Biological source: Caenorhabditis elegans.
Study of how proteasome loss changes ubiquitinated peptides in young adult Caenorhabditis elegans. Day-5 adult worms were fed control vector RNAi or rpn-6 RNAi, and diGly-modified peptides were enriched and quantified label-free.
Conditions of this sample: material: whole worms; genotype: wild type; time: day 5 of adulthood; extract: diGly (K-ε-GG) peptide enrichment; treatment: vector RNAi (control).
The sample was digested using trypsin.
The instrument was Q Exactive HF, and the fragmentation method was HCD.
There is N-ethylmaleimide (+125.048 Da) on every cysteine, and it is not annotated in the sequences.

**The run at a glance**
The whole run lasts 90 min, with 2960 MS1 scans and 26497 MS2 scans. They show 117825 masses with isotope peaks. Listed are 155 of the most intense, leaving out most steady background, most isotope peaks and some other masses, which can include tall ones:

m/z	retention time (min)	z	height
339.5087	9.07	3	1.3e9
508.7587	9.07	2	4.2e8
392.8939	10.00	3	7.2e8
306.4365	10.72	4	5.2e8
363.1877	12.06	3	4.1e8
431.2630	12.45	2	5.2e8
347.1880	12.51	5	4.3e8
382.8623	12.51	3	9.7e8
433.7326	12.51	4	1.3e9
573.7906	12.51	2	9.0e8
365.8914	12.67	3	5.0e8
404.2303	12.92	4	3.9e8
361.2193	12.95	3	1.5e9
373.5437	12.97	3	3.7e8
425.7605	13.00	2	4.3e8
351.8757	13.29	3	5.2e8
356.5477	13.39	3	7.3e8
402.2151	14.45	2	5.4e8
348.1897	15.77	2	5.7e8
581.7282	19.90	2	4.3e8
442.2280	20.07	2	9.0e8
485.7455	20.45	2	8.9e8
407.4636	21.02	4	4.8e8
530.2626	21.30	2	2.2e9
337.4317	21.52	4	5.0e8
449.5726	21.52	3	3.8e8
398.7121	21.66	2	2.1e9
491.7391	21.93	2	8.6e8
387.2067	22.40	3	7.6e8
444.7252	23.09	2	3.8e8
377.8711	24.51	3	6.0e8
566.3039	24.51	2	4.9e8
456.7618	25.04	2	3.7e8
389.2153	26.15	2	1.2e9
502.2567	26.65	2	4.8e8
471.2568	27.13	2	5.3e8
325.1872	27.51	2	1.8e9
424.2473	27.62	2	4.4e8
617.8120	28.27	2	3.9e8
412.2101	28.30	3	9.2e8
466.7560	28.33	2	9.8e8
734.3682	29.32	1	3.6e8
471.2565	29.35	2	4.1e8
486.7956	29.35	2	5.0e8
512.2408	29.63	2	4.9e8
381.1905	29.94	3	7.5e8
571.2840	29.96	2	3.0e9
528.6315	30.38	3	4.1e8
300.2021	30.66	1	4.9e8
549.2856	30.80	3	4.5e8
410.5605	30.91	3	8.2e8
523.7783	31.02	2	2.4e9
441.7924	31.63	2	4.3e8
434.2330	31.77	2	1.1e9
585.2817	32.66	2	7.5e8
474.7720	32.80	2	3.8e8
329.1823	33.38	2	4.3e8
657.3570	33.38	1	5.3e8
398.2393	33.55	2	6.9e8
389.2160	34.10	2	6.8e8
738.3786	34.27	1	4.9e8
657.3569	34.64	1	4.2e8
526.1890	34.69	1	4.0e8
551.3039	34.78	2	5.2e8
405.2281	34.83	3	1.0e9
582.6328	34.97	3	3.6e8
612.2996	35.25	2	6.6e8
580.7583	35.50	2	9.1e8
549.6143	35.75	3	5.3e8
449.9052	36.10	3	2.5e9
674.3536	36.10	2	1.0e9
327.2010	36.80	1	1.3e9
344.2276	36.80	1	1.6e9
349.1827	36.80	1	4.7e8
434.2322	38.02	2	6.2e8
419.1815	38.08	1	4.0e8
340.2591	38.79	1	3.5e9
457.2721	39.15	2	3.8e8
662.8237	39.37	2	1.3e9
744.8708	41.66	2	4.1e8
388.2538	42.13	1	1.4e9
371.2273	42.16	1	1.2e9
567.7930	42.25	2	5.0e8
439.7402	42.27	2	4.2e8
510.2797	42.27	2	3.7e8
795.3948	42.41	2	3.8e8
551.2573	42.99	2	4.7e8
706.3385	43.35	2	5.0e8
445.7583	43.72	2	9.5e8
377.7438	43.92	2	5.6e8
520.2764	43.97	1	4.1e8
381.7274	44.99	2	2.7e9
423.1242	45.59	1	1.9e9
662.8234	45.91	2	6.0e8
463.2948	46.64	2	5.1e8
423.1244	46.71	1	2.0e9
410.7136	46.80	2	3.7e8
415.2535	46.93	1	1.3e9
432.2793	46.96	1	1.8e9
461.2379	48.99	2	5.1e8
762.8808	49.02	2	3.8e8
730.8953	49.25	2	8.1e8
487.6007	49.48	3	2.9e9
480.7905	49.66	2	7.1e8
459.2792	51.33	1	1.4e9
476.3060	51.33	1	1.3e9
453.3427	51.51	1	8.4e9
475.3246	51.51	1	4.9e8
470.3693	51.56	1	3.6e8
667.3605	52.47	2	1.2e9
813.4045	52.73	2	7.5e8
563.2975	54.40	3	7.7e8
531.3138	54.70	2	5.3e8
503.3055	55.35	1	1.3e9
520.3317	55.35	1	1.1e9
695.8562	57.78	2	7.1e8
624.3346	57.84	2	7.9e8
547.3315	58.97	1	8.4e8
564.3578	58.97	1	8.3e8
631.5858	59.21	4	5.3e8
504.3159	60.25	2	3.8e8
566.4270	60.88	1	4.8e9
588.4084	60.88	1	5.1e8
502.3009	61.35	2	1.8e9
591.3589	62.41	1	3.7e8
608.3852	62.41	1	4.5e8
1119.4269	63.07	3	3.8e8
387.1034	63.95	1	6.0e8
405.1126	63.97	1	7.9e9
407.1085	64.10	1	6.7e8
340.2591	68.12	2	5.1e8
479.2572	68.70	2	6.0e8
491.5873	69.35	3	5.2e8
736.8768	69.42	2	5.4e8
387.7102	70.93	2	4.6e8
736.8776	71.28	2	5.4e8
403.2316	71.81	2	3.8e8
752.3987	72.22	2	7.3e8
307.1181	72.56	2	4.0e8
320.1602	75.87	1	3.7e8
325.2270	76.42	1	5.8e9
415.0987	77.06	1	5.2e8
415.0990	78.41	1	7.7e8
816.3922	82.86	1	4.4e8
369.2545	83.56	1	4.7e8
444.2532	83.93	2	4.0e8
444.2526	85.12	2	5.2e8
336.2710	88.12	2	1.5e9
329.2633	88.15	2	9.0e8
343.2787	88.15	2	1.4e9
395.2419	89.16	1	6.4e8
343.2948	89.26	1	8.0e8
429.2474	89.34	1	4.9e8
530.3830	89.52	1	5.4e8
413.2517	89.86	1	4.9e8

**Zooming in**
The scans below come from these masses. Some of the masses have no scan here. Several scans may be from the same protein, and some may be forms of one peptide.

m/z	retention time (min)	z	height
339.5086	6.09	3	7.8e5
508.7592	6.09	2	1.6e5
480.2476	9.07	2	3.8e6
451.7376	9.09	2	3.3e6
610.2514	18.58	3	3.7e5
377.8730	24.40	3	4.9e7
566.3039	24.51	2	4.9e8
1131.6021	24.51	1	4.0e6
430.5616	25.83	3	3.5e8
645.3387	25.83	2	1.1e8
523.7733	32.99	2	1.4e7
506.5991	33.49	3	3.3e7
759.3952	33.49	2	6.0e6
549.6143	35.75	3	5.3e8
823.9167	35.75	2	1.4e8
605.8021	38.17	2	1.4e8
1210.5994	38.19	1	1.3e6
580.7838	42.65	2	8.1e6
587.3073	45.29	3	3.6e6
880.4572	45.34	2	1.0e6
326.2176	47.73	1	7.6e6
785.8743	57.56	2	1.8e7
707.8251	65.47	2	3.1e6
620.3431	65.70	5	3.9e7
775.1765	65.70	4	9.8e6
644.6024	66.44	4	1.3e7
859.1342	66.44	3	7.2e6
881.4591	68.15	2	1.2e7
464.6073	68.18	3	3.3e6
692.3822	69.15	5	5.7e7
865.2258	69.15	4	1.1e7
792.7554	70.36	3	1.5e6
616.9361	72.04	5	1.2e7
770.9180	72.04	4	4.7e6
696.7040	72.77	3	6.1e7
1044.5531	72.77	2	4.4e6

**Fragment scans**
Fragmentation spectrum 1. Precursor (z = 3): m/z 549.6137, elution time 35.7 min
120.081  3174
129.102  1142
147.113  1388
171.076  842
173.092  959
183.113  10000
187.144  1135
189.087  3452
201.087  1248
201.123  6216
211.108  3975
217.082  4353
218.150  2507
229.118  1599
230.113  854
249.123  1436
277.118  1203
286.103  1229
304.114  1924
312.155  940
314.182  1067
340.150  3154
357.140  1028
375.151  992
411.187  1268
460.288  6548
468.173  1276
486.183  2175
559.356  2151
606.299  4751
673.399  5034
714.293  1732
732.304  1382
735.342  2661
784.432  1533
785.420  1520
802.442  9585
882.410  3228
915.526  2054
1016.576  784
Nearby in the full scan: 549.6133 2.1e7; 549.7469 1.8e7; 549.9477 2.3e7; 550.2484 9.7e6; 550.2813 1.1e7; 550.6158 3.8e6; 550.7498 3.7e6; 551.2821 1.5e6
Assigned peaks:
mz,ion
129.10,y1-H2O
147.11,y1
173.09,internal EA-CO
189.09,internal DT-CO
201.09,internal EA
201.12,a2
211.11,b2-H2O
217.08,internal DT
218.15,y2
229.12,b2
286.10,internal SDT-H2O
304.11,internal SDT
314.18,internal K(+114.04)A
340.15,b3-H2O
375.15,internal ASDT
411.19,b4-H2O
460.29,y3
559.36,y4
673.40,y5
714.29,b7-H2O
732.30,b7
784.43,y6-H2O
785.42,y6-NH3
802.44,y6
915.53,y7
1016.58,y8
Best candidate: EVEASDTIENVK(+114.04)AK
Probability correct: 99%
Other contenders: none close
Protein: Polyubiquitin-A (ubq-1, P0CG71) (or a close relative)

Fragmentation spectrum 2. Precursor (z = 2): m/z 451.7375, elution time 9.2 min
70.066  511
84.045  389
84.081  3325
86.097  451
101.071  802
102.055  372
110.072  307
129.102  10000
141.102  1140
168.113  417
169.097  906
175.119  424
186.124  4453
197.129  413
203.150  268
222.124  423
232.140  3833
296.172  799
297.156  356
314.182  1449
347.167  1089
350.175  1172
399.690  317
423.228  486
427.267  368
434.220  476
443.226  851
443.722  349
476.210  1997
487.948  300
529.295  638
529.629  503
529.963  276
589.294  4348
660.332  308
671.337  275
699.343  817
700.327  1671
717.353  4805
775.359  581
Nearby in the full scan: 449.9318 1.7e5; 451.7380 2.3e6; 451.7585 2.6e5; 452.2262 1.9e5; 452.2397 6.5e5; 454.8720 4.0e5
Assigned peaks:
mz,ion
84.05,imm. E-H2O
84.08,imm. K-NH3
86.10,imm. L/I
101.07,imm. Q
102.06,imm. E
168.11,b2-H2O
169.10,b2-NH3
175.12,y1
186.12,b2
232.14,y2
296.17,b3-H2O
297.16,b3-NH3
314.18,b3
347.17,y3
350.18,y6-H2O²⁺
423.23,y7²⁺
427.27,b4
443.23,parent-NH3²⁺
476.21,y4
589.29,y5
671.34,b6
699.34,y6-H2O
700.33,y6-NH3
717.35,y6
Best candidate: GKQLEDGR
Probability correct: 99%
Other contenders: none close
Protein: Polyubiquitin-A (ubq-1, P0CG71) (or a close relative)

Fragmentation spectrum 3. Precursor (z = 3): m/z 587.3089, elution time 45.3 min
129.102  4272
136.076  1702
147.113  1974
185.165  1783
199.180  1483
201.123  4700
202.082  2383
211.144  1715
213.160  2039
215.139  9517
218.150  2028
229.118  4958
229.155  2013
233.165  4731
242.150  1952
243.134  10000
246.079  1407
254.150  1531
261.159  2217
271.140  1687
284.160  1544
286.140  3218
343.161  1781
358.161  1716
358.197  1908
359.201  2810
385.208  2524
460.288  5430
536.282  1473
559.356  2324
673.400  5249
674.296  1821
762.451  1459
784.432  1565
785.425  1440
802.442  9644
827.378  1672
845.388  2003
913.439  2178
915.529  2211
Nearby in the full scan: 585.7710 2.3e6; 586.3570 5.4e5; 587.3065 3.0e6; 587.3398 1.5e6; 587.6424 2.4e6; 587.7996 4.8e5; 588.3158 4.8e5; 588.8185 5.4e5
Compared with scan 1, the neutral mass is about 113.09 Da heavier. Shared peaks include that scan's y1, y2, y3, y4, y5, y6 and y7. Shifted by that mass: that scan's b7 to 845.39 (b8 here).
Assigned peaks:
mz,ion
129.10,y1-H2O
147.11,y1
201.12,y2-NH3
215.14,a2
218.15,y2
229.12,internal EV
243.13,b2
343.16,internal ENV
358.16,internal EVE
460.29,y3
559.36,y4
673.40,y5
784.43,y6-H2O
802.44,y6
827.38,b8-H2O
845.39,b8
915.53,y7
Best candidate: LEVEASDTIENVK(+114.04)AK
Probability correct: 99%
Other contenders: none close
Protein: Polyubiquitin-A (ubq-1, P0CG71) (or a close relative)

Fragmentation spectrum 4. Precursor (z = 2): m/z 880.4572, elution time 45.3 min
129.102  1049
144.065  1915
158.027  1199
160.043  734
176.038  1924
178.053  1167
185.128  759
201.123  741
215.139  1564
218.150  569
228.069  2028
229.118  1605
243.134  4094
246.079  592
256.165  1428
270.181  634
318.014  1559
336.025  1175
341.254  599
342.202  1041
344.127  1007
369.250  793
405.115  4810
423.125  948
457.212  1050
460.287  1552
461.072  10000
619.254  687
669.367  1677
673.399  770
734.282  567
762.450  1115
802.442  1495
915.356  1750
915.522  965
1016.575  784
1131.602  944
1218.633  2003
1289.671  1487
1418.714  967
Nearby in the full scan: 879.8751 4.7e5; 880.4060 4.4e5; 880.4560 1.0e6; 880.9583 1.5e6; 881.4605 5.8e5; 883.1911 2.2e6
The same neutral mass as scan 3, in a different charge state and at about the same time. Recurring here: scan 3's b2, y2, y3, y5, y6 and y7.
Assigned peaks:
mz,ion
129.10,y1-H2O
201.12,y2-NH3
215.14,a2
218.15,y2
243.13,b2
342.20,b3
460.29,y3
673.40,y5
802.44,y6
915.52,y7
1016.58,y8
1131.60,y9
1218.63,y10
1289.67,y11
1418.71,y12
Best candidate: LEVEASDTIENVK(+114.04)AK
Probability correct: 99%
Other contenders: none close
Protein: Polyubiquitin-A (ubq-1, P0CG71) (or a close relative)

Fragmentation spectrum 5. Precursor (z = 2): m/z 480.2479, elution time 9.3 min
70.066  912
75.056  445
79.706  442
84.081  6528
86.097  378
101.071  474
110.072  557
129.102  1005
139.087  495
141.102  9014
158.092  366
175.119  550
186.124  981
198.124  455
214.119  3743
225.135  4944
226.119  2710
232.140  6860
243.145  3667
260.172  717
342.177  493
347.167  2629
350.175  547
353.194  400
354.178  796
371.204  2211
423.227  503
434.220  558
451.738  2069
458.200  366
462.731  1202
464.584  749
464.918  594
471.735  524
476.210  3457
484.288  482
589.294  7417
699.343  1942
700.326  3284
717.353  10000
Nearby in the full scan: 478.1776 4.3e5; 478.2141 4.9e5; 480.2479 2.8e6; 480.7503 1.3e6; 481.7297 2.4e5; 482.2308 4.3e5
Compared with scan 2, this peptide measures about 57.02 Da heavier. The two peak together, so the shorter may have broken off the longer in the ion source. Shared peaks include that scan's y1, y2, y3, y4, y5 and y6. Shifted by that mass: that scan's b3 to 371.20 (b2 here), b4 to 484.29 (b3 here).
Assigned peaks:
mz,ion
86.10,imm. L/I
101.07,imm. Q
158.09,y1-NH3
175.12,y1
232.14,y2
347.17,y3
350.18,y6-H2O²⁺
353.19,b2-H2O
354.18,b2-NH3
371.20,b2
458.20,y4-H2O
471.74,parent-NH3²⁺
476.21,y4
484.29,b3
589.29,y5
699.34,y6-H2O
700.33,y6-NH3
717.35,y6
Best candidate: K(+114.04)QLEDGR
Probability correct: 99%
Other contenders: none close
Protein: Polyubiquitin-A (ubq-1, P0CG71) (or a close relative)

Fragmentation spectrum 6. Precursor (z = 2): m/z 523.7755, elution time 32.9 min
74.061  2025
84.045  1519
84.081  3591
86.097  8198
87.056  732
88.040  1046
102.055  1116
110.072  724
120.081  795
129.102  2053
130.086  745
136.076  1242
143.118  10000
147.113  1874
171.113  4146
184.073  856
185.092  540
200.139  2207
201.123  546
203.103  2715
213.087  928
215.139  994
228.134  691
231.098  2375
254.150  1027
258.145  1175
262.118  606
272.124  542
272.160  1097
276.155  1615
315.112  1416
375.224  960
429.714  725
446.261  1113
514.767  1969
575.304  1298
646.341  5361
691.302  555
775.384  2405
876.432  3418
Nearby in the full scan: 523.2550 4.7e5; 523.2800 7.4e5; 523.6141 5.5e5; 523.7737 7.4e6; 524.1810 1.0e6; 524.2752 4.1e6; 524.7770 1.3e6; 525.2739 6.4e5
Assigned peaks:
mz,ion
74.06,imm. T
84.05,imm. E-H2O
84.08,imm. K-NH3
86.10,imm. L/I
102.06,imm. E
129.10,y1-H2O
130.09,y1-NH3
143.12,a2
147.11,y1
171.11,b2
203.10,internal TE-CO
213.09,internal TE-H2O
215.14,internal LT
231.10,internal TE
254.15,b3-H2O
258.15,y2-H2O
272.12,internal AEA
272.16,b3
276.16,y2
375.22,y3
429.71,y8-H2O²⁺
446.26,y4
514.77,parent-H2O²⁺
575.30,y5
646.34,y6
775.38,y7
876.43,y8
Best candidate: GLTEAEAVEK
Probability correct: 90%
Other contenders: none close
Protein: Glutathione reductase, mitochondrial (gsr-1, Q93379)

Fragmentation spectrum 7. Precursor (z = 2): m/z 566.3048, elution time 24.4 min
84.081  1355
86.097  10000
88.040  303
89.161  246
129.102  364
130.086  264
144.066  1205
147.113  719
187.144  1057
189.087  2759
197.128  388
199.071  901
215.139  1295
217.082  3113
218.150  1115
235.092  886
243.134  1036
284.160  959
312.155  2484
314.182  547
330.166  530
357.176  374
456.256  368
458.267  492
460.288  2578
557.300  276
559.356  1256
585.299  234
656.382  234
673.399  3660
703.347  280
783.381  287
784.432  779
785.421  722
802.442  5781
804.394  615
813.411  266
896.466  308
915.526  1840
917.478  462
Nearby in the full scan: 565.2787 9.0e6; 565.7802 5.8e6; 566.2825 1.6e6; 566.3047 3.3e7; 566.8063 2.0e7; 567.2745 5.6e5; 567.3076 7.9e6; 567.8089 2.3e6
Relative to scan 1, the neutral mass is about 515.22 Da lighter. Recurring here: that scan's y1, y2, y3, y4, y5, y6 and y7. Moved by the same mass: that scan's b7 to 217.08 (b2 here).
Assigned peaks:
mz,ion
84.08,imm. K-NH3
86.10,imm. L/I
88.04,a1
129.10,y1-H2O
130.09,y1-NH3
147.11,y1
187.14,internal TI-CO
189.09,a2
197.13,internal TI-H2O
199.07,b2-H2O
215.14,internal TI
217.08,b2
218.15,y2
243.13,internal IE
312.16,b3-H2O
314.18,internal K(+114.04)A
330.17,b3
357.18,internal IEN
456.26,internal NVK(+114.04)
458.27,y7²⁺
460.29,y3
557.30,parent-H2O²⁺
559.36,y4
585.30,internal ENVK(+114.04)
673.40,y5
784.43,y6-H2O
785.42,y6-NH3
802.44,y6
915.53,y7
Best candidate: DTIENVK(+114.04)AK
Probability correct: 99%
Other contenders: none close
Protein: Polyubiquitin-A (ubq-1, P0CG71) (or a close relative)

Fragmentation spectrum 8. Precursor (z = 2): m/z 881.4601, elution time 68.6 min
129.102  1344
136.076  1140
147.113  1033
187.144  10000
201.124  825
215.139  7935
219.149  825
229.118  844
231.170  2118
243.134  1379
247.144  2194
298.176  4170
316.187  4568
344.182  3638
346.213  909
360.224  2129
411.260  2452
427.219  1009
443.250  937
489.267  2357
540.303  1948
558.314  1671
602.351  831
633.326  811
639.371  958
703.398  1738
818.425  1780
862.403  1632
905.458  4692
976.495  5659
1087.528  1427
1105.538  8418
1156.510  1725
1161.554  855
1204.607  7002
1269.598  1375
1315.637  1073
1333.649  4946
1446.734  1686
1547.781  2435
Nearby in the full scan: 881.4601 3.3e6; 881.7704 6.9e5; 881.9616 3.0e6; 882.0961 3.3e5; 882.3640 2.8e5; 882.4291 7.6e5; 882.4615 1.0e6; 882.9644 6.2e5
Assigned peaks:
mz,ion
129.10,y1-H2O
147.11,y1
187.14,a2
201.12,internal EV-CO
215.14,b2
229.12,internal EV
243.13,internal LE
298.18,b3-H2O
316.19,b3
344.18,internal TLE
360.22,y3
411.26,b4-H2O
443.25,internal TLEV
489.27,y4
540.30,b5-H2O
558.31,b5
602.35,y5
639.37,b6-H2O
703.40,y6
818.43,y7
905.46,y8
976.50,y9
1087.53,y10-H2O
1105.54,y10
1204.61,y11
1315.64,y12-H2O
1333.65,y12
1446.73,y13
1547.78,y14
Best candidate: TITLEVEASDTIENVK
Probability correct: 99%
Other contenders: none close
Protein: Polyubiquitin-A (ubq-1, P0CG71) (or a close relative)

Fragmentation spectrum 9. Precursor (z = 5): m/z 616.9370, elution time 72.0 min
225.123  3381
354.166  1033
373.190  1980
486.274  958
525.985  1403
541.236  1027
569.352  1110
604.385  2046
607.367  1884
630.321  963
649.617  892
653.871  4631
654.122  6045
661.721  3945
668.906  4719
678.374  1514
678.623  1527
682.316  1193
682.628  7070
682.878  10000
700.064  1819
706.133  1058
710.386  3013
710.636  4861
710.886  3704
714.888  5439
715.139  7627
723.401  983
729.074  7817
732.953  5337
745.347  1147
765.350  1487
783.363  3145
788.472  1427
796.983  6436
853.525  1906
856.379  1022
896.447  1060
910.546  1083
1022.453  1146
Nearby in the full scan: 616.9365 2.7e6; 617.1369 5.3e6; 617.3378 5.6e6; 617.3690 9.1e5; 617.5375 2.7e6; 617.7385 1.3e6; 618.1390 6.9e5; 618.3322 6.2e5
Assigned peaks:
mz,ion
225.12,b2
354.17,b3
569.35,y14³⁺
604.39,y10²⁺
607.37,y15³⁺
661.72,y16³⁺
668.91,y11²⁺
682.32,b6
700.06,y17³⁺
729.07,y18³⁺
732.95,y12²⁺
765.35,b7-H2O
783.36,b7
788.47,y13-NH3²⁺
796.98,y13²⁺
853.53,y14²⁺
896.45,b8
910.55,y15²⁺
Best candidate: (-17.03)-QLEDGRTLSDYNIQKESTLHLVLRLR
Probability correct: 99%
Other contenders: none close
Protein: Polyubiquitin-A (ubq-1, P0CG71) (or a close relative)

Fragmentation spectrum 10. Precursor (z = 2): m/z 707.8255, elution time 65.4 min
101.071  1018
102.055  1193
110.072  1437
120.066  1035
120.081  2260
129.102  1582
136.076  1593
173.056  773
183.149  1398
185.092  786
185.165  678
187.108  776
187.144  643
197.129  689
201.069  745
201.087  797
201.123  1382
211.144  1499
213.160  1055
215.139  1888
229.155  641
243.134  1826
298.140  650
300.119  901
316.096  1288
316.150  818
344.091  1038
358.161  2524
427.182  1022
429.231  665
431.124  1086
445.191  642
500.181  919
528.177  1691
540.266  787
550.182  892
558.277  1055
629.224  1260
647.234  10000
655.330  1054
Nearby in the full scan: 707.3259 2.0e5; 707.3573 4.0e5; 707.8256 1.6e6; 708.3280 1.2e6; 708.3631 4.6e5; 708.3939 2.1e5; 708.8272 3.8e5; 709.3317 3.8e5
Assigned peaks:
mz,ion
102.06,y1-H2O
120.07,y1
183.15,internal PI-CO
185.09,internal PS
201.12,internal VT
211.14,internal PI
215.14,a2
243.13,b2
298.14,internal DVT-H2O
300.12,internal PSD
316.10,internal DC-CO
316.15,internal DVT
344.09,internal DC
358.16,b3
431.12,internal SDC
445.19,internal EDVT
528.18,internal PSDC
540.27,b5-H2O
550.18,y4
558.28,b5
629.22,y5-H2O
647.23,y5
655.33,b6
Best candidate: IEDVTPIPSDCT
Probability correct: 99%
Other contenders: none close
Protein: Small ribosomal subunit protein uS11 (rps-14, P48150)

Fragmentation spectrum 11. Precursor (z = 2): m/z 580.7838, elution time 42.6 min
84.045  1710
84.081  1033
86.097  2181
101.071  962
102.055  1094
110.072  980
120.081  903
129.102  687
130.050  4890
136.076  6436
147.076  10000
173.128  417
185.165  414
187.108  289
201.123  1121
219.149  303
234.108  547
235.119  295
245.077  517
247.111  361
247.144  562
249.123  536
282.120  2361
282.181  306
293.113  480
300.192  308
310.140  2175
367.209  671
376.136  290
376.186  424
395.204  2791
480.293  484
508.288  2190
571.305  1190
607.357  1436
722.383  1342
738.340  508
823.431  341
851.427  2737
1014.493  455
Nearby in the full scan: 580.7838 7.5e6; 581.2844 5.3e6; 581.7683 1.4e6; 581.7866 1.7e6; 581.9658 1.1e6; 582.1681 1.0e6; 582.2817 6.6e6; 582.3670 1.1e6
Assigned peaks:
mz,ion
84.05,imm. E-H2O
86.10,imm. L/I
101.07,imm. Q
102.06,imm. E
110.07,imm. H
130.05,y1-NH3
136.08,imm. Y
147.08,y1
245.08,internal DE
282.12,b3
293.11,y2-NH3
310.14,y2
367.21,a4
395.20,b4
480.29,a5
508.29,b5
607.36,b6
722.38,b7
823.43,a8
851.43,b8
1014.49,b9
Best candidate: SGHIIVDEYQ
Probability correct: 99%
Other contenders: none close
Protein: Glutathione reductase, mitochondrial (gsr-1, Q93379)

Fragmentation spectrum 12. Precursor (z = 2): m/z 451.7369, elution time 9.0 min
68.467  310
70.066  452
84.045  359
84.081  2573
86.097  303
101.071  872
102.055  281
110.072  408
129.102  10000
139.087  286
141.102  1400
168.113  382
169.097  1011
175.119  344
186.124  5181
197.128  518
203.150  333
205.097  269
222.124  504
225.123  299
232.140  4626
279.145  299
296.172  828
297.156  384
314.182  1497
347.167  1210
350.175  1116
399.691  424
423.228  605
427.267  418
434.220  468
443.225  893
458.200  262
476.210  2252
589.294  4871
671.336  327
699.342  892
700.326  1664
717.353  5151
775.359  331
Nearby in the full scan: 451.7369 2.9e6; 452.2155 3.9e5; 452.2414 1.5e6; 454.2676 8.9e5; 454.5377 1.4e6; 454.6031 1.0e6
The same precursor as scan 2 and at about the same time. Recurring here: that scan's b6, y1, y2, y3, y4, y5, y6 and y7²⁺.
Assigned peaks:
mz,ion
84.05,imm. E-H2O
84.08,imm. K-NH3
86.10,imm. L/I
101.07,imm. Q
102.06,imm. E
168.11,b2-H2O
169.10,b2-NH3
175.12,y1
186.12,b2
232.14,y2
296.17,b3-H2O
297.16,b3-NH3
314.18,b3
347.17,y3
350.18,y6-H2O²⁺
423.23,y7²⁺
427.27,b4
443.23,parent-NH3²⁺
458.20,y4-H2O
476.21,y4
589.29,y5
671.34,b6
699.34,y6-H2O
700.33,y6-NH3
717.35,y6
Best candidate: GKQLEDGR
Probability correct: 99%
Other contenders: none close
Protein: Polyubiquitin-A (ubq-1, P0CG71) (or a close relative)

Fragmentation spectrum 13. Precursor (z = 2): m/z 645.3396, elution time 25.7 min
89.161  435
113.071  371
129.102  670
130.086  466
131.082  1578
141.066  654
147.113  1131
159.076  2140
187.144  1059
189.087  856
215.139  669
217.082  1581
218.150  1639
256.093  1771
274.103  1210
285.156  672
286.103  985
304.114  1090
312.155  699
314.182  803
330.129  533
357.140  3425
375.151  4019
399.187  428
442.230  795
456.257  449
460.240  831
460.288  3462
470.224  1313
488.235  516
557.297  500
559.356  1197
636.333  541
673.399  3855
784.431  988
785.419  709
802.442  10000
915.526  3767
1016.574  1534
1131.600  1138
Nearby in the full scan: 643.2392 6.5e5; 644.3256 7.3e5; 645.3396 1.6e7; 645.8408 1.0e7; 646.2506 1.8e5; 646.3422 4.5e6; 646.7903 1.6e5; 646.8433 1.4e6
Against scan 7, this peptide measures about 158.07 Da heavier. Shared peaks include that scan's y1, y2, y3, y4, y5, y6 and y7. Shifted by that mass: scan 7's b2 to 375.15 (b4 here), b3 to 488.24 (b5 here).
Assigned peaks:
mz,ion
129.10,y1-H2O
130.09,y1-NH3
131.08,a2
141.07,b2-H2O
147.11,y1
159.08,b2
187.14,internal TI-CO
189.09,internal DT-CO
215.14,internal TI
217.08,internal DT
218.15,y2
256.09,b3-H2O
274.10,b3
286.10,internal SDT-H2O
304.11,internal SDT
314.18,internal K(+114.04)A
357.14,b4-H2O
375.15,b4
456.26,internal NVK(+114.04)
460.24,a5
460.29,y3
470.22,b5-H2O
488.24,b5
557.30,y9-H2O²⁺
559.36,y4
636.33,parent-H2O²⁺
673.40,y5
784.43,y6-H2O
785.42,y6-NH3
802.44,y6
915.53,y7
1016.57,y8
1131.60,y9
Best candidate: ASDTIENVK(+114.04)AK
Probability correct: 99%
Other contenders: none close
Protein: Polyubiquitin-A (ubq-1, P0CG71) (or a close relative)

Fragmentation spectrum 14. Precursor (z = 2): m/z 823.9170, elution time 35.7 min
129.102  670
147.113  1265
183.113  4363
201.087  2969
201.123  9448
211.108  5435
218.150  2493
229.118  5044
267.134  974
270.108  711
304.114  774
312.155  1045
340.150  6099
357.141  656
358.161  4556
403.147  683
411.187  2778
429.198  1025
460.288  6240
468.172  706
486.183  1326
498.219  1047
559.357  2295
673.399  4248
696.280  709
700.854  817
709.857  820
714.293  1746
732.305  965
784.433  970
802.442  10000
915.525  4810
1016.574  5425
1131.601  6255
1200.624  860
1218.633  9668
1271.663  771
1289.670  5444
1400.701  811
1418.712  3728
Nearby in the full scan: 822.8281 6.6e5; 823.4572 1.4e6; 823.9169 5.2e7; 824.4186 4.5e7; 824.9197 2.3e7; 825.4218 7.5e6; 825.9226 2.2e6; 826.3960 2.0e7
The same neutral mass as scan 1, at another charge and at about the same time. The peaks in common include that scan's y1, y2, y3, y4, y5, y6, y7 and y8.
Assigned peaks:
mz,ion
129.10,y1-H2O
147.11,y1
201.09,internal EA
201.12,a2
211.11,b2-H2O
218.15,y2
229.12,b2
304.11,internal SDT
340.15,b3-H2O
358.16,b3
403.15,internal EASD
411.19,b4-H2O
429.20,b4
460.29,y3
498.22,b5-H2O
559.36,y4
673.40,y5
700.85,y12-H2O²⁺
709.86,y12²⁺
714.29,b7-H2O
732.31,b7
784.43,y6-H2O
802.44,y6
915.53,y7
1016.57,y8
1131.60,y9
1200.62,y10-H2O
1218.63,y10
1271.66,y11-H2O
1289.67,y11
1400.70,y12-H2O
1418.71,y12
Best candidate: EVEASDTIENVK(+114.04)AK
Probability correct: 99%
Other contenders: none close
Protein: Polyubiquitin-A (ubq-1, P0CG71) (or a close relative)

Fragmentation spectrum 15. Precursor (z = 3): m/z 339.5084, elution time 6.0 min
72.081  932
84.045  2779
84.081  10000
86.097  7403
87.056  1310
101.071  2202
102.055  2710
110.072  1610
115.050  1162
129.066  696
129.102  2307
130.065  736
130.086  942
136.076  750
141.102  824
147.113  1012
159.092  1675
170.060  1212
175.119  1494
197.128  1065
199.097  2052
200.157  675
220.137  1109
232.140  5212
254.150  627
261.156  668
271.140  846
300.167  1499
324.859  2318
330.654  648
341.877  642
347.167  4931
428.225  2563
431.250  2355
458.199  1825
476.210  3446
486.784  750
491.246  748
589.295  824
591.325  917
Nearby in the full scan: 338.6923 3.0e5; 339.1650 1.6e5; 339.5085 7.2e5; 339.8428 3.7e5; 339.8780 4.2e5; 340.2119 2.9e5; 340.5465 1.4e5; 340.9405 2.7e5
Compared with scan 5, this peptide measures about 57.02 Da heavier. The peaks in common include scan 5's y1, y2, y3, y4 and y5. Moved by the same mass: that scan's b2 to 428.23 (b3 here).
Assigned peaks:
mz,ion
84.05,imm. E-H2O
86.10,imm. L/I
101.07,imm. Q
102.06,imm. E
175.12,y1
232.14,y2
300.17,b2
347.17,y3
428.23,b3
458.20,y4-H2O
476.21,y4
589.30,y5
Best candidate: GK(+114.04)QLEDGR
Probability correct: 99%
Other contenders: none close
Protein: Polyubiquitin-A (ubq-1, P0CG71) (or a close relative)

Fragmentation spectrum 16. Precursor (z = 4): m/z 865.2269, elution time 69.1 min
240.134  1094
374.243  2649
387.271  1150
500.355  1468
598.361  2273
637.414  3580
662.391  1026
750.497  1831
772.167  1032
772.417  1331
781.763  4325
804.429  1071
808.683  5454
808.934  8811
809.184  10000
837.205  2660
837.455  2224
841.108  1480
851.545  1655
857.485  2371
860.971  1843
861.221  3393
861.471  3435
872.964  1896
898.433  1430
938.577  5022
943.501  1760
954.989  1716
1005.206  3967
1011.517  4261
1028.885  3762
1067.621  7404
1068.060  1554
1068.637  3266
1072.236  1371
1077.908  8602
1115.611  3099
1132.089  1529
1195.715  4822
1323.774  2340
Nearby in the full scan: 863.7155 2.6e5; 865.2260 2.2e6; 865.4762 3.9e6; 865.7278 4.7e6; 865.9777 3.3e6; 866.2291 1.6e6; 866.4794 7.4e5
Assigned peaks:
mz,ion
374.24,b3
387.27,y3
500.36,y4
598.36,y10²⁺
637.41,y5
662.39,y11²⁺
750.50,y6
781.76,y20³⁺
808.68,y28⁴⁺
808.93,y28⁴⁺ iso1
809.18,y28⁴⁺ iso2
851.55,y7
857.49,y14²⁺
860.97,parent-NH3⁴⁺
861.22,parent-NH3⁴⁺ iso1
861.47,parent-NH3⁴⁺ iso2
872.96,b16²⁺
938.58,y8
943.50,y24³⁺
1005.21,y26³⁺
1011.52,b18²⁺
1028.89,y27³⁺
1067.62,y9
1068.06,b19²⁺
1077.91,y28³⁺
1115.61,b10
1132.09,b20²⁺
1195.72,y10
1323.77,y11
Best candidate: LIFAGKQLEDGRTLSDYNIQKESTLHLVLR
Probability correct: 99%
Other contenders: none close
Protein: Polyubiquitin-A (ubq-1, P0CG71) (or a close relative)

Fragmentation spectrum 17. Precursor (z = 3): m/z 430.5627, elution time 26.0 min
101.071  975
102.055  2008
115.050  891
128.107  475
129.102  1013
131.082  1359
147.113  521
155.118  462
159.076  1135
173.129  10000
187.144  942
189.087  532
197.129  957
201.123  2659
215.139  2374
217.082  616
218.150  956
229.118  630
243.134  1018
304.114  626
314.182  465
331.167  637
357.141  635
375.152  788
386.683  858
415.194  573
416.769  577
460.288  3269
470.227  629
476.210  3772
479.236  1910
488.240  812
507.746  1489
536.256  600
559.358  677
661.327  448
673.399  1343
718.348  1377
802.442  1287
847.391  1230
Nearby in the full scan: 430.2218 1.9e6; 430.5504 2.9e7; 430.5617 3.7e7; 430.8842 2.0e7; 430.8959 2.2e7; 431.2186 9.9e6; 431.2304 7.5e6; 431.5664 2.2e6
The same neutral mass as scan 13, in a different charge state and at about the same time. Recurring here: scan 13's b4, b5, y1, y2, y3, y4, y5 and y6.
Assigned peaks:
mz,ion
102.06,imm. E
129.10,y1-H2O
131.08,a2
147.11,y1
159.08,b2
201.12,y2-NH3
218.15,y2
304.11,internal SDT
357.14,b4-H2O
375.15,b4
460.29,y3
470.23,b5-H2O
488.24,b5
559.36,y4
673.40,y5
802.44,y6
Best candidate: ASDTIENVK(+114.04)AK
Probability correct: 99%
Other contenders: none close
Protein: Polyubiquitin-A (ubq-1, P0CG71) (or a close relative)

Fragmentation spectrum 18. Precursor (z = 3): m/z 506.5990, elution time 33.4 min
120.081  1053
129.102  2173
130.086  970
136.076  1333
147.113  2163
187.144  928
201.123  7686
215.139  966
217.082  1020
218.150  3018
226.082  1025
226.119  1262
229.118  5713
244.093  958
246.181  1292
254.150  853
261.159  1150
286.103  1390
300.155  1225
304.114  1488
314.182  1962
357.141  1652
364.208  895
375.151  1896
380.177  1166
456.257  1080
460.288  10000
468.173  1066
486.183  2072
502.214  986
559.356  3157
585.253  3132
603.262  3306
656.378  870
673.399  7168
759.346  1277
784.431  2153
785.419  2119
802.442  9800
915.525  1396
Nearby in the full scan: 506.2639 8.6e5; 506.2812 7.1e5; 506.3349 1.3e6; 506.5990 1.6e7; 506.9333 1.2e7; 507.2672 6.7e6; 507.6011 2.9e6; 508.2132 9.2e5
Against scan 1, the neutral mass is about 129.04 Da lighter. Shared peaks include scan 1's y1, y2, y3, y4, y5, y6 and y7. Shifted by that mass: that scan's b7 to 603.26 (b6 here).
Assigned peaks:
mz,ion
129.10,y1-H2O
130.09,y1-NH3
147.11,y1
187.14,internal TI-CO
201.12,a2
215.14,internal TI
217.08,internal DT
218.15,y2
226.08,internal EN-H2O
229.12,b2
244.09,internal EN
286.10,internal SDT-H2O
300.16,b3
304.11,internal SDT
314.18,internal K(+114.04)A
375.15,internal ASDT
456.26,internal NVK(+114.04)
460.29,y3
502.21,b5
559.36,y4
585.25,b6-H2O
603.26,b6
656.38,y5-NH3
673.40,y5
784.43,y6-H2O
785.42,y6-NH3
802.44,y6
915.53,y7
Best candidate: VEASDTIENVK(+114.04)AK
Probability correct: 99%
Other contenders: none close
Protein: Polyubiquitin-A (ubq-1, P0CG71) (or a close relative)

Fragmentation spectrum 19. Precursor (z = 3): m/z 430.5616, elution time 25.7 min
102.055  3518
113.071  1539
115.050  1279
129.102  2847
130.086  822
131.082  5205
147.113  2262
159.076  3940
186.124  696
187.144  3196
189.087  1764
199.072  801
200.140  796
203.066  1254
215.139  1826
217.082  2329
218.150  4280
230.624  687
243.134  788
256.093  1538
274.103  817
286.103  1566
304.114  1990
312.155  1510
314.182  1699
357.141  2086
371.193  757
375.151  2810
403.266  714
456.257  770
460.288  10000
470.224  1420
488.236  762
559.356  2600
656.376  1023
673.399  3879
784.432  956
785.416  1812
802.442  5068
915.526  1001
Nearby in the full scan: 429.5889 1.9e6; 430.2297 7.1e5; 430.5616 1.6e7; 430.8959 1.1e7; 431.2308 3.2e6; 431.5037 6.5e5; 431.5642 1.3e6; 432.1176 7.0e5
The same neutral mass as scan 13, in a different charge state and at about the same time. Shared peaks include scan 13's b5, y1, y2, y3, y4, y5, y6 and y7.
Assigned peaks:
mz,ion
102.06,imm. E
129.10,y1-H2O
130.09,y1-NH3
131.08,a2
147.11,y1
159.08,b2
187.14,internal TI-CO
189.09,internal DT-CO
199.07,internal DT-H2O
200.14,y2-H2O
203.07,internal SD
215.14,internal TI
217.08,internal DT
218.15,y2
243.13,internal IE
256.09,b3-H2O
274.10,b3
286.10,internal SDT-H2O
304.11,internal SDT
314.18,internal K(+114.04)A
357.14,b4-H2O
375.15,b4
456.26,internal NVK(+114.04)
460.29,y3
470.22,b5-H2O
488.24,b5
559.36,y4
656.38,y5-NH3
673.40,y5
784.43,y6-H2O
785.42,y6-NH3
802.44,y6
915.53,y7
Best candidate: ASDTIENVK(+114.04)AK
Probability correct: 99%
Other contenders: none close
Protein: Polyubiquitin-A (ubq-1, P0CG71) (or a close relative)

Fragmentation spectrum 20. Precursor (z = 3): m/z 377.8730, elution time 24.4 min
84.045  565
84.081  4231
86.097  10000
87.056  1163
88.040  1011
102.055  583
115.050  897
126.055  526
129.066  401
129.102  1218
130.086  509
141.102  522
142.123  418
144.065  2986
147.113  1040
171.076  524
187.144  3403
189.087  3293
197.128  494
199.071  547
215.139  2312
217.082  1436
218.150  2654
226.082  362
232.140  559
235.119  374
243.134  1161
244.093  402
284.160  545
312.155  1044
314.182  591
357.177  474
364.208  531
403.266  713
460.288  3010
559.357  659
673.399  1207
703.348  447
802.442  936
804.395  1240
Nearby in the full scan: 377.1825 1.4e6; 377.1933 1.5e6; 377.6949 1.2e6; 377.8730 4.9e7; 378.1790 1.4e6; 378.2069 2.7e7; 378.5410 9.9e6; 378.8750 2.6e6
Same neutral mass as scan 7, at another charge and at about the same time. The peaks in common include that scan's b2, y1, y2, y3, y4, y5 and y6.
Assigned peaks:
mz,ion
84.05,imm. E-H2O
84.08,imm. K-NH3
86.10,imm. L/I
87.06,imm. N
88.04,a1
102.06,imm. E
129.10,y1-H2O
130.09,y1-NH3
147.11,y1
187.14,internal TI-CO
189.09,a2
197.13,internal TI-H2O
199.07,b2-H2O
215.14,internal TI
217.08,b2
218.15,y2
226.08,internal EN-H2O
243.13,internal IE
244.09,internal EN
312.16,b3-H2O
314.18,internal K(+114.04)A
357.18,internal IEN
460.29,y3
559.36,y4
673.40,y5
802.44,y6
Best candidate: DTIENVK(+114.04)AK
Probability correct: 99%
Other contenders: none close
Protein: Polyubiquitin-A (ubq-1, P0CG71) (or a close relative)

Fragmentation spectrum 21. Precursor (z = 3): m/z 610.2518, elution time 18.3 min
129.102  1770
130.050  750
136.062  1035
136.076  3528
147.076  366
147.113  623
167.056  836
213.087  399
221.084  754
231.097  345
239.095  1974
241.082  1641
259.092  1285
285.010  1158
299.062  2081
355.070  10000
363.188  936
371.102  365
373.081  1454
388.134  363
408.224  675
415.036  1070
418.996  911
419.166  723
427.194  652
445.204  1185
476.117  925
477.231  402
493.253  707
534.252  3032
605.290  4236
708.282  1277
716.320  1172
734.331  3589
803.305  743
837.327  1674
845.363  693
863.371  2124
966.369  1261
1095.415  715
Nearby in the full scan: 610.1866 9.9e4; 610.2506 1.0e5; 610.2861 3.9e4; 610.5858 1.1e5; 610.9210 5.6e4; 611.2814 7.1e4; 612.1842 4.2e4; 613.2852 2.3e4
Assigned peaks:
mz,ion
129.10,y1-H2O
136.08,imm. Y
147.11,y1
231.10,internal EE-CO
241.08,internal EE-H2O
259.09,internal EE
363.19,y3
388.13,internal EEE
419.17,b7²⁺
477.23,y4
534.25,y5
605.29,y6
708.28,b6
716.32,y7-H2O
734.33,y7
837.33,b7
845.36,y8-H2O
863.37,y8
966.37,b8
1095.42,b9
Best candidate: YGKDDEEEEEAGNSEK
Probability correct: 99%
Other contenders: none close
Protein: Ribosome biogenesis protein NOP53 (Y39B6A.33, Q9NEU5)

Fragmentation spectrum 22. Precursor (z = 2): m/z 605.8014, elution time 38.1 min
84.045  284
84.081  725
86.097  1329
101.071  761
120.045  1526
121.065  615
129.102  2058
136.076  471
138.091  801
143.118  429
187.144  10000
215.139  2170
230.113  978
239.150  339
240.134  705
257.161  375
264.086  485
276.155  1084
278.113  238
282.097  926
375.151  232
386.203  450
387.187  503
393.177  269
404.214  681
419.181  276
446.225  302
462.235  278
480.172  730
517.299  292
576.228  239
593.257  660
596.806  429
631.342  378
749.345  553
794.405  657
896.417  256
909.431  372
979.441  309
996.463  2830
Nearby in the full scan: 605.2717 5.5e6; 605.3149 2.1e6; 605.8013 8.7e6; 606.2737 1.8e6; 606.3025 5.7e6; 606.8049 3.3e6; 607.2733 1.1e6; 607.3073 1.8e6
Assigned peaks:
mz,ion
84.05,imm. E-H2O
84.08,imm. K-NH3
86.10,imm. L/I
101.07,imm. Q
136.08,imm. Y
187.14,a2
215.14,b2
257.16,internal QK
276.16,y2
278.11,internal YN
386.20,y3-H2O
387.19,y3-NH3
404.21,y3
480.17,internal SDYN
517.30,y4
631.34,y5
794.41,y6
909.43,y7
979.44,y8-NH3
996.46,y8
Best candidate: TLSDYNIQKE
Probability correct: 99%
Other contenders: none close
Protein: Polyubiquitin-A (ubq-1, P0CG71) (or a close relative)

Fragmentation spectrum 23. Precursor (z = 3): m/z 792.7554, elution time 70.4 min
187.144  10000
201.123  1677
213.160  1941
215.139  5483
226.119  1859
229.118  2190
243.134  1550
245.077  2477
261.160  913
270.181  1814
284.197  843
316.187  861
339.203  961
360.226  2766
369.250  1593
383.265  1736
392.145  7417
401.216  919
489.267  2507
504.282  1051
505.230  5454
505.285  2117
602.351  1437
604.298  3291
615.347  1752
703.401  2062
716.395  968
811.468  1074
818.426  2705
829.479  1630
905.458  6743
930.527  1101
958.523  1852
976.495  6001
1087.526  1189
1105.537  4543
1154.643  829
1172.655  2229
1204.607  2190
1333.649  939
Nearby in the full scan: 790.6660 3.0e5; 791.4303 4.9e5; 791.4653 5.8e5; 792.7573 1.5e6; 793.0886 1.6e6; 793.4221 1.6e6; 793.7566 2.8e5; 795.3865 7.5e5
Compared with scan 8, this peptide measures about 614.34 Da heavier. The peaks in common include that scan's y5, y6, y7, y8, y9, y10, y11 and y12. Shifted by that mass: scan 8's b5 to 1172.66 (b10 here).
Assigned peaks:
mz,ion
187.14,a2
201.12,internal EV-CO
215.14,b2
229.12,internal EV
243.13,internal LE
316.19,b3
360.23,y3
401.22,internal TGK(+114.04)
489.27,y4
602.35,y5
615.35,b5
703.40,y6
716.40,b6
811.47,b7-H2O
818.43,y7
829.48,b7
905.46,y8
930.53,b8
976.50,y9
1087.53,y10-H2O
1105.54,y10
1154.64,b10-H2O
1172.66,b10
1204.61,y11
1333.65,y12
Best candidate: TLTGK(+114.04)TITLEVEASDTIENVK
Probability correct: 99%
Other contenders: none close
Protein: Polyubiquitin-A (ubq-1, P0CG71) (or a close relative)

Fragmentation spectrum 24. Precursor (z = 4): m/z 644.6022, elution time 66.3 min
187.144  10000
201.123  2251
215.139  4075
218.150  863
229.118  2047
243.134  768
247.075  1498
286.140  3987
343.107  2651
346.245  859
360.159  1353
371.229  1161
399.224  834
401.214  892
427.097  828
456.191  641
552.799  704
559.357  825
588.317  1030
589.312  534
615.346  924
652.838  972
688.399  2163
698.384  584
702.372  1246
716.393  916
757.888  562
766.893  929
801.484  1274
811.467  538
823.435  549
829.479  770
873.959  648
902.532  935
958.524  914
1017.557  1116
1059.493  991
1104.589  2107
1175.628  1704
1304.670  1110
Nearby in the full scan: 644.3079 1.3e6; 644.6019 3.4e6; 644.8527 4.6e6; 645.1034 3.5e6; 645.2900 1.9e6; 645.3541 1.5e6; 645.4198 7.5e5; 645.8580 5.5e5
Relative to scan 23, this peptide measures about 199.14 Da heavier. Recurring here: scan 23's b2, b5, b6 and b7. Moved by the same mass: that scan's y3 to 559.36 (y5 here), y4 to 688.40 (y6 here), y5 to 801.48 (y7 here), y6 to 902.53 (y8 here), y7 to 1017.56 (y9 here).
Assigned peaks:
mz,ion
187.14,a2
201.12,y2-NH3
215.14,b2
218.15,y2
229.12,internal EV
243.13,internal LE
346.25,y3
401.21,internal TGK(+114.04)
552.80,y10²⁺
559.36,y5
588.32,y11²⁺
615.35,b5
652.84,y12²⁺
688.40,y6
698.38,b6-H2O
702.37,y13²⁺
716.39,b6
757.89,y14-H2O²⁺
766.89,y14²⁺
801.48,y7
811.47,b7-H2O
823.44,y15²⁺
829.48,b7
873.96,y16²⁺
902.53,y8
1017.56,y9
1104.59,y10
1175.63,y11
1304.67,y12
Best candidate: TLTGK(+114.04)TITLEVEASDTIENVKAK
Probability correct: 99%
Other contenders: none close
Protein: Polyubiquitin-A (ubq-1, P0CG71) (or a close relative)

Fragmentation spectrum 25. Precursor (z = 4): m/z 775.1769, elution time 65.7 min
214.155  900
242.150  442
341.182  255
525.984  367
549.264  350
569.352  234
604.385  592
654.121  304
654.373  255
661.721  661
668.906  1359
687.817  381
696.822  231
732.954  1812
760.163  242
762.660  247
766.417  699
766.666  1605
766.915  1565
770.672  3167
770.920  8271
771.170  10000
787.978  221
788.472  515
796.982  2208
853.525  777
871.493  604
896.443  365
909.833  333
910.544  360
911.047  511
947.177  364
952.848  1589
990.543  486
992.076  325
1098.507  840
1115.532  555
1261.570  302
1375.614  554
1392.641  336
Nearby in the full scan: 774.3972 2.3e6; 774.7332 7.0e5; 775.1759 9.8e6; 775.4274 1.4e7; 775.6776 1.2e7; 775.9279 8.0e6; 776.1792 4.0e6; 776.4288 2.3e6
Relative to scan 9, the neutral mass is about 17.03 Da heavier. Recurring here: scan 9's y10²⁺, y11²⁺, y12²⁺, y13²⁺, y14²⁺, y14³⁺, y15²⁺ and y16³⁺. Moved by the same mass: that scan's b2 to 242.15.
Assigned peaks:
mz,ion
214.16,a2
242.15,b2
549.26,b10-H2O²⁺
569.35,y14³⁺
604.39,y10²⁺
661.72,y16³⁺
668.91,y11²⁺
687.82,b12-H2O²⁺
696.82,b12²⁺
732.95,y12²⁺
770.67,parent-H2O⁴⁺
770.92,parent-NH3⁴⁺
771.17,parent-NH3⁴⁺ iso1
787.98,y13-H2O²⁺
788.47,y13-NH3²⁺
796.98,y13²⁺
853.53,y14²⁺
871.49,y22³⁺
896.44,b8-NH3
909.83,y23³⁺
910.54,y15²⁺
911.05,y15²⁺ iso1
952.85,y24³⁺
990.54,y25³⁺
992.08,y16²⁺
1098.51,b10-NH3
1115.53,b10
1261.57,b11-NH3
1375.61,b12-NH3
1392.64,b12
Best candidate: QLEDGRTLSDYNIQKESTLHLVLRLR
Probability correct: 90%
Other contenders: none close
Protein: Polyubiquitin-A (ubq-1, P0CG71) (or a close relative)

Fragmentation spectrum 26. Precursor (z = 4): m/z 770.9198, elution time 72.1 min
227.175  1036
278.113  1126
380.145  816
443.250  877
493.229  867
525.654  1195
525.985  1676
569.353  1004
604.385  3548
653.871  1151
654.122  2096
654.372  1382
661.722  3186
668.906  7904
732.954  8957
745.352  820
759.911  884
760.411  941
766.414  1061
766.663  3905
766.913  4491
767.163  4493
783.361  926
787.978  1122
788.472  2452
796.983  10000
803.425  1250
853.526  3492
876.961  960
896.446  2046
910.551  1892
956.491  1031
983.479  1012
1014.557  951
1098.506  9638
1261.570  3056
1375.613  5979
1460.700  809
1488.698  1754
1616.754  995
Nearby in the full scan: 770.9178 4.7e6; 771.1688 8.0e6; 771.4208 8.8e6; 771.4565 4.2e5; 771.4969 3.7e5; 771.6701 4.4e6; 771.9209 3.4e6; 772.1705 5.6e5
The same neutral mass as scan 9, in a different charge state and at about the same time. Recurring here: scan 9's y10²⁺, y11²⁺, y12²⁺, y13²⁺, y14²⁺, y14³⁺, y15²⁺ and y16³⁺.
Assigned peaks:
mz,ion
278.11,internal YN
569.35,y14³⁺
604.39,y10²⁺
661.72,y16³⁺
668.91,y11²⁺
732.95,y12²⁺
766.41,parent-H2O⁴⁺
766.66,parent-NH3⁴⁺
766.91,parent-NH3⁴⁺ iso1
767.16,parent-NH3⁴⁺ iso2
783.36,b7
787.98,y13-H2O²⁺
788.47,y13-NH3²⁺
796.98,y13²⁺
853.53,y14²⁺
896.45,b8
910.55,y15²⁺
983.48,b9
1098.51,b10
1261.57,b11
1375.61,b12
1460.70,a13
1488.70,b13
1616.75,b14
Best candidate: (-17.03)-QLEDGRTLSDYNIQKESTLHLVLRLR
Probability correct: 90%
Other contenders: none close
Protein: Polyubiquitin-A (ubq-1, P0CG71) (or a close relative)

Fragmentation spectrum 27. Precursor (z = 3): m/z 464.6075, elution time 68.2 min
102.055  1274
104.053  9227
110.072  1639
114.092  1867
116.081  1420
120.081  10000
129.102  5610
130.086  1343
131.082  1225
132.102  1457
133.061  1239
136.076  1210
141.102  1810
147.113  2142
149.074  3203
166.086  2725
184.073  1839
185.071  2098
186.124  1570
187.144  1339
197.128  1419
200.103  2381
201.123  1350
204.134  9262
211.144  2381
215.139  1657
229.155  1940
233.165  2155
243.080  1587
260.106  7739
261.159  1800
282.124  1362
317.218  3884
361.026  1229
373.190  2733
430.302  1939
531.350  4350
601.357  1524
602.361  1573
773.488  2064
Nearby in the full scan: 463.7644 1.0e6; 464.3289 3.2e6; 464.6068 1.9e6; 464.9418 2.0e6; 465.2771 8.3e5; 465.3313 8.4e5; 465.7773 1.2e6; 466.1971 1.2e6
Assigned peaks:
mz,ion
104.05,imm. M
120.08,imm. F
129.10,y1-H2O
130.09,y1-NH3
147.11,y1
186.12,y2-H2O
187.14,internal TL-CO
197.13,internal TL-H2O
204.13,y2
215.14,internal TL
233.17,internal IF-CO
243.08,b2-NH3
260.11,b2
261.16,internal IF
317.22,y3
373.19,b3
430.30,y4
531.35,y5
773.49,y6
Best candidate: MQIFVK(+114.04)TLIGK
Probability correct: 99%
Other contenders: none close
Protein: Polyubiquitin-A (ubq-1, P0CG71)

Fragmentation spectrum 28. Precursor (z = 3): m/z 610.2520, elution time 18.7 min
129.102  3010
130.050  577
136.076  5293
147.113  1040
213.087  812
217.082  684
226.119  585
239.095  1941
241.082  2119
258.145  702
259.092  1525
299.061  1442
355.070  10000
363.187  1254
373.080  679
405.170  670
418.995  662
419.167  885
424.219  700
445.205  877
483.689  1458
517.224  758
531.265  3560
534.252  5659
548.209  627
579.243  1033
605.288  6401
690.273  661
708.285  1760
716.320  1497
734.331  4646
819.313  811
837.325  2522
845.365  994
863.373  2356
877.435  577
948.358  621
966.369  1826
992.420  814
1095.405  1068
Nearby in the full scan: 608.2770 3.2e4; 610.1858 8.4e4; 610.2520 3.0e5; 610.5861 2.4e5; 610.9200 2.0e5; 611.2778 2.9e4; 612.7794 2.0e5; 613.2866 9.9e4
Same precursor as scan 21 and at about the same time. The peaks in common include that scan's b8, b9, y1, y3, y5, y6, y7 and y8.
Assigned peaks:
mz,ion
129.10,y1-H2O
136.08,imm. Y
147.11,y1
217.08,internal SE
241.08,internal EE-H2O
258.15,y2-H2O
259.09,internal EE
363.19,y3
419.17,b7²⁺
483.69,b8²⁺
517.22,y5-NH3
534.25,y5
548.21,b9²⁺
579.24,b5
605.29,y6
690.27,b6-H2O
708.29,b6
716.32,y7-H2O
734.33,y7
819.31,b7-H2O
837.33,b7
845.37,y8-H2O
863.37,y8
948.36,b8-H2O
966.37,b8
992.42,y9
1095.41,b9
Best candidate: YGKDDEEEEEAGNSEK
Probability correct: 99%
Other contenders: none close
Protein: Ribosome biogenesis protein NOP53 (Y39B6A.33, Q9NEU5)

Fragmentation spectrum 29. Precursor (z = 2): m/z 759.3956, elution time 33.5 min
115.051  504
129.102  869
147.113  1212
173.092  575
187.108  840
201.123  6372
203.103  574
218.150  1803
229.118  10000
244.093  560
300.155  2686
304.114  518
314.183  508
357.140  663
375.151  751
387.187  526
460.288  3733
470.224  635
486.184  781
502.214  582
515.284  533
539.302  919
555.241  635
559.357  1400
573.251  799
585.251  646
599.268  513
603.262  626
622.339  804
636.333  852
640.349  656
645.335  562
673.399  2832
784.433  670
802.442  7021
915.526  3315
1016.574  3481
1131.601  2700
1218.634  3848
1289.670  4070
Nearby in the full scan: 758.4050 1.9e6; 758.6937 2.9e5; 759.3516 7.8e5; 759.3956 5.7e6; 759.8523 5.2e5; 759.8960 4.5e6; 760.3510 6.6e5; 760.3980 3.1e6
The same neutral mass as scan 18, at another charge and at about the same time. Recurring here: scan 18's b6, y1, y2, y3, y4, y5, y6 and y7.
Assigned peaks:
mz,ion
129.10,y1-H2O
147.11,y1
201.12,a2
218.15,y2
229.12,b2
244.09,internal EN
300.16,b3
304.11,internal SDT
314.18,internal K(+114.04)A
375.15,internal ASDT
387.19,b4
460.29,y3
502.21,b5
559.36,y4
585.25,b6-H2O
603.26,b6
636.33,y11-H2O²⁺
645.34,y11²⁺
673.40,y5
784.43,y6-H2O
802.44,y6
915.53,y7
1016.57,y8
1131.60,y9
1218.63,y10
1289.67,y11
Best candidate: VEASDTIENVK(+114.04)AK
Probability correct: 99%
Other contenders: none close
Protein: Polyubiquitin-A (ubq-1, P0CG71) (or a close relative)

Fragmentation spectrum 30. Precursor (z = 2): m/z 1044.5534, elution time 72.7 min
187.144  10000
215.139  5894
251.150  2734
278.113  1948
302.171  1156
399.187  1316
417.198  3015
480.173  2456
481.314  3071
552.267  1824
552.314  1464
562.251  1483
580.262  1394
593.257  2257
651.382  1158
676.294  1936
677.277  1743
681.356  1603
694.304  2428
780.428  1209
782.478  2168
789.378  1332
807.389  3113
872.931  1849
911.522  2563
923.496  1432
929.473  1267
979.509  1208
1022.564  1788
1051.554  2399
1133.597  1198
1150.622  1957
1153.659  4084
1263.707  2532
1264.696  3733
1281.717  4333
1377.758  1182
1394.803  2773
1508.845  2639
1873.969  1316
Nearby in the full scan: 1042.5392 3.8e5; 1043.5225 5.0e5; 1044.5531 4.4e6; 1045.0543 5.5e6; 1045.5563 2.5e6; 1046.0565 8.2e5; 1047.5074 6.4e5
Against scan 22, the neutral mass is about 877.50 Da heavier. Recurring here: that scan's b2. Shifted by that mass: that scan's y2 to 1153.66 (y9 here), y3 to 1281.72 (y10 here), y4 to 1394.80 (y11 here), y5 to 1508.85 (y12 here), y8 to 1873.97 (y15 here).
Assigned peaks:
mz,ion
187.14,a2
215.14,b2
251.15,internal LH
278.11,internal YN
302.17,b3
399.19,b4-H2O
417.20,b4
480.17,internal SDYN
481.31,y4
552.27,a5
562.25,b5-H2O
580.26,b5
676.29,b6-H2O
677.28,b6-NH3
694.30,b6
782.48,y7
789.38,b7-H2O
807.39,b7
872.93,b14²⁺
911.52,y8
929.47,b15²⁺
1153.66,y9
1263.71,y10-H2O
1264.70,y10-NH3
1281.72,y10
1394.80,y11
1508.85,y12
1873.97,y15
Best candidate: TLSDYNIQK(+114.04)ESTLHLVL
Probability correct: 99%
Other contenders: none close
Protein: Polyubiquitin-A (ubq-1, P0CG71) (or a close relative)

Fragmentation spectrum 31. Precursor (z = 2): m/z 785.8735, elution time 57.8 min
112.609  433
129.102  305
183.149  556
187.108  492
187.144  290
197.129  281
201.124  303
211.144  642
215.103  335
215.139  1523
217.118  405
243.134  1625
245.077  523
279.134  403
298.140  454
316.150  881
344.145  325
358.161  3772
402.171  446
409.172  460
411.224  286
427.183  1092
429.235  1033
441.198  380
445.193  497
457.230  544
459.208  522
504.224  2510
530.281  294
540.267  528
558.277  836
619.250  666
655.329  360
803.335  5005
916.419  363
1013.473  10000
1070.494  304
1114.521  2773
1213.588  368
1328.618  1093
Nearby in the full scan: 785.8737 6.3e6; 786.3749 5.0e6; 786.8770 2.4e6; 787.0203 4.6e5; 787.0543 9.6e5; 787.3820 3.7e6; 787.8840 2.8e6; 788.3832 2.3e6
Compared with scan 10, this peptide measures about 156.10 Da heavier. Shared peaks include that scan's b2, b3, b5 and b6. Moved by the same mass: that scan's y5 to 803.34 (y6 here).
Assigned peaks:
mz,ion
183.15,internal PI-CO
187.11,internal DV-CO
201.12,internal VT
211.14,internal PI
215.10,internal DV
215.14,a2
243.13,b2
245.08,internal ED
298.14,internal DVT-H2O
316.15,internal DVT
344.15,internal EDV
358.16,b3
402.17,y6²⁺
429.24,a4
445.19,internal EDVT
457.23,b4
504.22,y3
530.28,a5
540.27,b5-H2O
558.28,b5
619.25,y4
655.33,b6
803.34,y6
916.42,y7
1013.47,y8
1114.52,y9
1213.59,y10
1328.62,y11
Best candidate: IEDVTPIPSDCTR
Probability correct: 99%
Other contenders: none close
Protein: Small ribosomal subunit protein uS11 (rps-14, P48150)

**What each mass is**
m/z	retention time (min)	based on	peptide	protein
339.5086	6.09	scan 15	GK(+114.04)QLEDGR	ubq-1 (or a close relative)
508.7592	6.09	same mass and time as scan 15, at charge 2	GK(+114.04)QLEDGR	ubq-1 (or a close relative)
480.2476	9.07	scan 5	K(+114.04)QLEDGR	ubq-1 (or a close relative)
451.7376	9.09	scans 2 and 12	GKQLEDGR	ubq-1 (or a close relative)
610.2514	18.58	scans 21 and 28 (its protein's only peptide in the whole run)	YGKDDEEEEEAGNSEK	Y39B6A.33 (rests on one peptide)
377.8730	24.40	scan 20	DTIENVK(+114.04)AK	ubq-1 (or a close relative)
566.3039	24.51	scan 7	DTIENVK(+114.04)AK	ubq-1 (or a close relative)
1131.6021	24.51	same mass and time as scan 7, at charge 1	DTIENVK(+114.04)AK	ubq-1 (or a close relative)
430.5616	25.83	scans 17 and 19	ASDTIENVK(+114.04)AK	ubq-1 (or a close relative)
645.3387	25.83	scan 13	ASDTIENVK(+114.04)AK	ubq-1 (or a close relative)
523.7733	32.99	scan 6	GLTEAEAVEK	gsr-1
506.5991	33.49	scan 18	VEASDTIENVK(+114.04)AK	ubq-1 (or a close relative)
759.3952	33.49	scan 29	VEASDTIENVK(+114.04)AK	ubq-1 (or a close relative)
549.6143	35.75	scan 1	EVEASDTIENVK(+114.04)AK	ubq-1 (or a close relative)
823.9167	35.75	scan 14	EVEASDTIENVK(+114.04)AK	ubq-1 (or a close relative)
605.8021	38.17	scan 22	TLSDYNIQKE	ubq-1 (or a close relative)
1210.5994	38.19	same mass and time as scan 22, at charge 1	TLSDYNIQKE	ubq-1 (or a close relative)
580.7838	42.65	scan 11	SGHIIVDEYQ	gsr-1
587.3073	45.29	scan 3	LEVEASDTIENVK(+114.04)AK	ubq-1 (or a close relative)
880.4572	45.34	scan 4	LEVEASDTIENVK(+114.04)AK	ubq-1 (or a close relative)
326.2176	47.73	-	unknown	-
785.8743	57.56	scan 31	IEDVTPIPSDCTR	rps-14
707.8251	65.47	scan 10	IEDVTPIPSDCT	rps-14
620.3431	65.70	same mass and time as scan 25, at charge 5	QLEDGRTLSDYNIQKESTLHLVLRLR	ubq-1 (or a close relative)
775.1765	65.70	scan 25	QLEDGRTLSDYNIQKESTLHLVLRLR	ubq-1 (or a close relative)
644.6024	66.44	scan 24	TLTGK(+114.04)TITLEVEASDTIENVKAK	ubq-1 (or a close relative)
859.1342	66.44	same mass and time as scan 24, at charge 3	TLTGK(+114.04)TITLEVEASDTIENVKAK	ubq-1 (or a close relative)
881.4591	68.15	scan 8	TITLEVEASDTIENVK	ubq-1 (or a close relative)
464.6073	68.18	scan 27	MQIFVK(+114.04)TLIGK	ubq-1
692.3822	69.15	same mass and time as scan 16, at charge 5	LIFAGKQLEDGRTLSDYNIQKESTLHLVLR	ubq-1 (or a close relative)
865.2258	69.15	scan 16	LIFAGKQLEDGRTLSDYNIQKESTLHLVLR	ubq-1 (or a close relative)
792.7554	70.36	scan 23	TLTGK(+114.04)TITLEVEASDTIENVK	ubq-1 (or a close relative)
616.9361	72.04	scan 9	(-17.03)-QLEDGRTLSDYNIQKESTLHLVLRLR	ubq-1 (or a close relative)
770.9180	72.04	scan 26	(-17.03)-QLEDGRTLSDYNIQKESTLHLVLRLR	ubq-1 (or a close relative)
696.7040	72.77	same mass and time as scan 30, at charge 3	TLSDYNIQK(+114.04)ESTLHLVL	ubq-1 (or a close relative)
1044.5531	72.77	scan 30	TLSDYNIQK(+114.04)ESTLHLVL	ubq-1 (or a close relative)

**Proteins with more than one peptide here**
- Scans 1, 2, 3, 4, 5, 7, 8, 9, 12, 13, 14, 15, 16, 17, 18, 19, 20, 22, 23, 24, 25, 26, 27, 29 and 30: 15 peptides of Polyubiquitin-A (ubq-1, P0CG71). These scans cover residues 7-29, 43-74 and 381-391 of its 838 residues. 14 of the peptides could also come from a close relative.
- Scans 6 and 11: 2 peptides of Glutathione reductase, mitochondrial (gsr-1, Q93379). These scans cover residues 299-308 and 370-379 of its 473 residues.
- Scans 10 and 31: 2 peptides of Small ribosomal subunit protein uS11 (rps-14, P48150). These scans cover residues 130-142 of its 152 residues.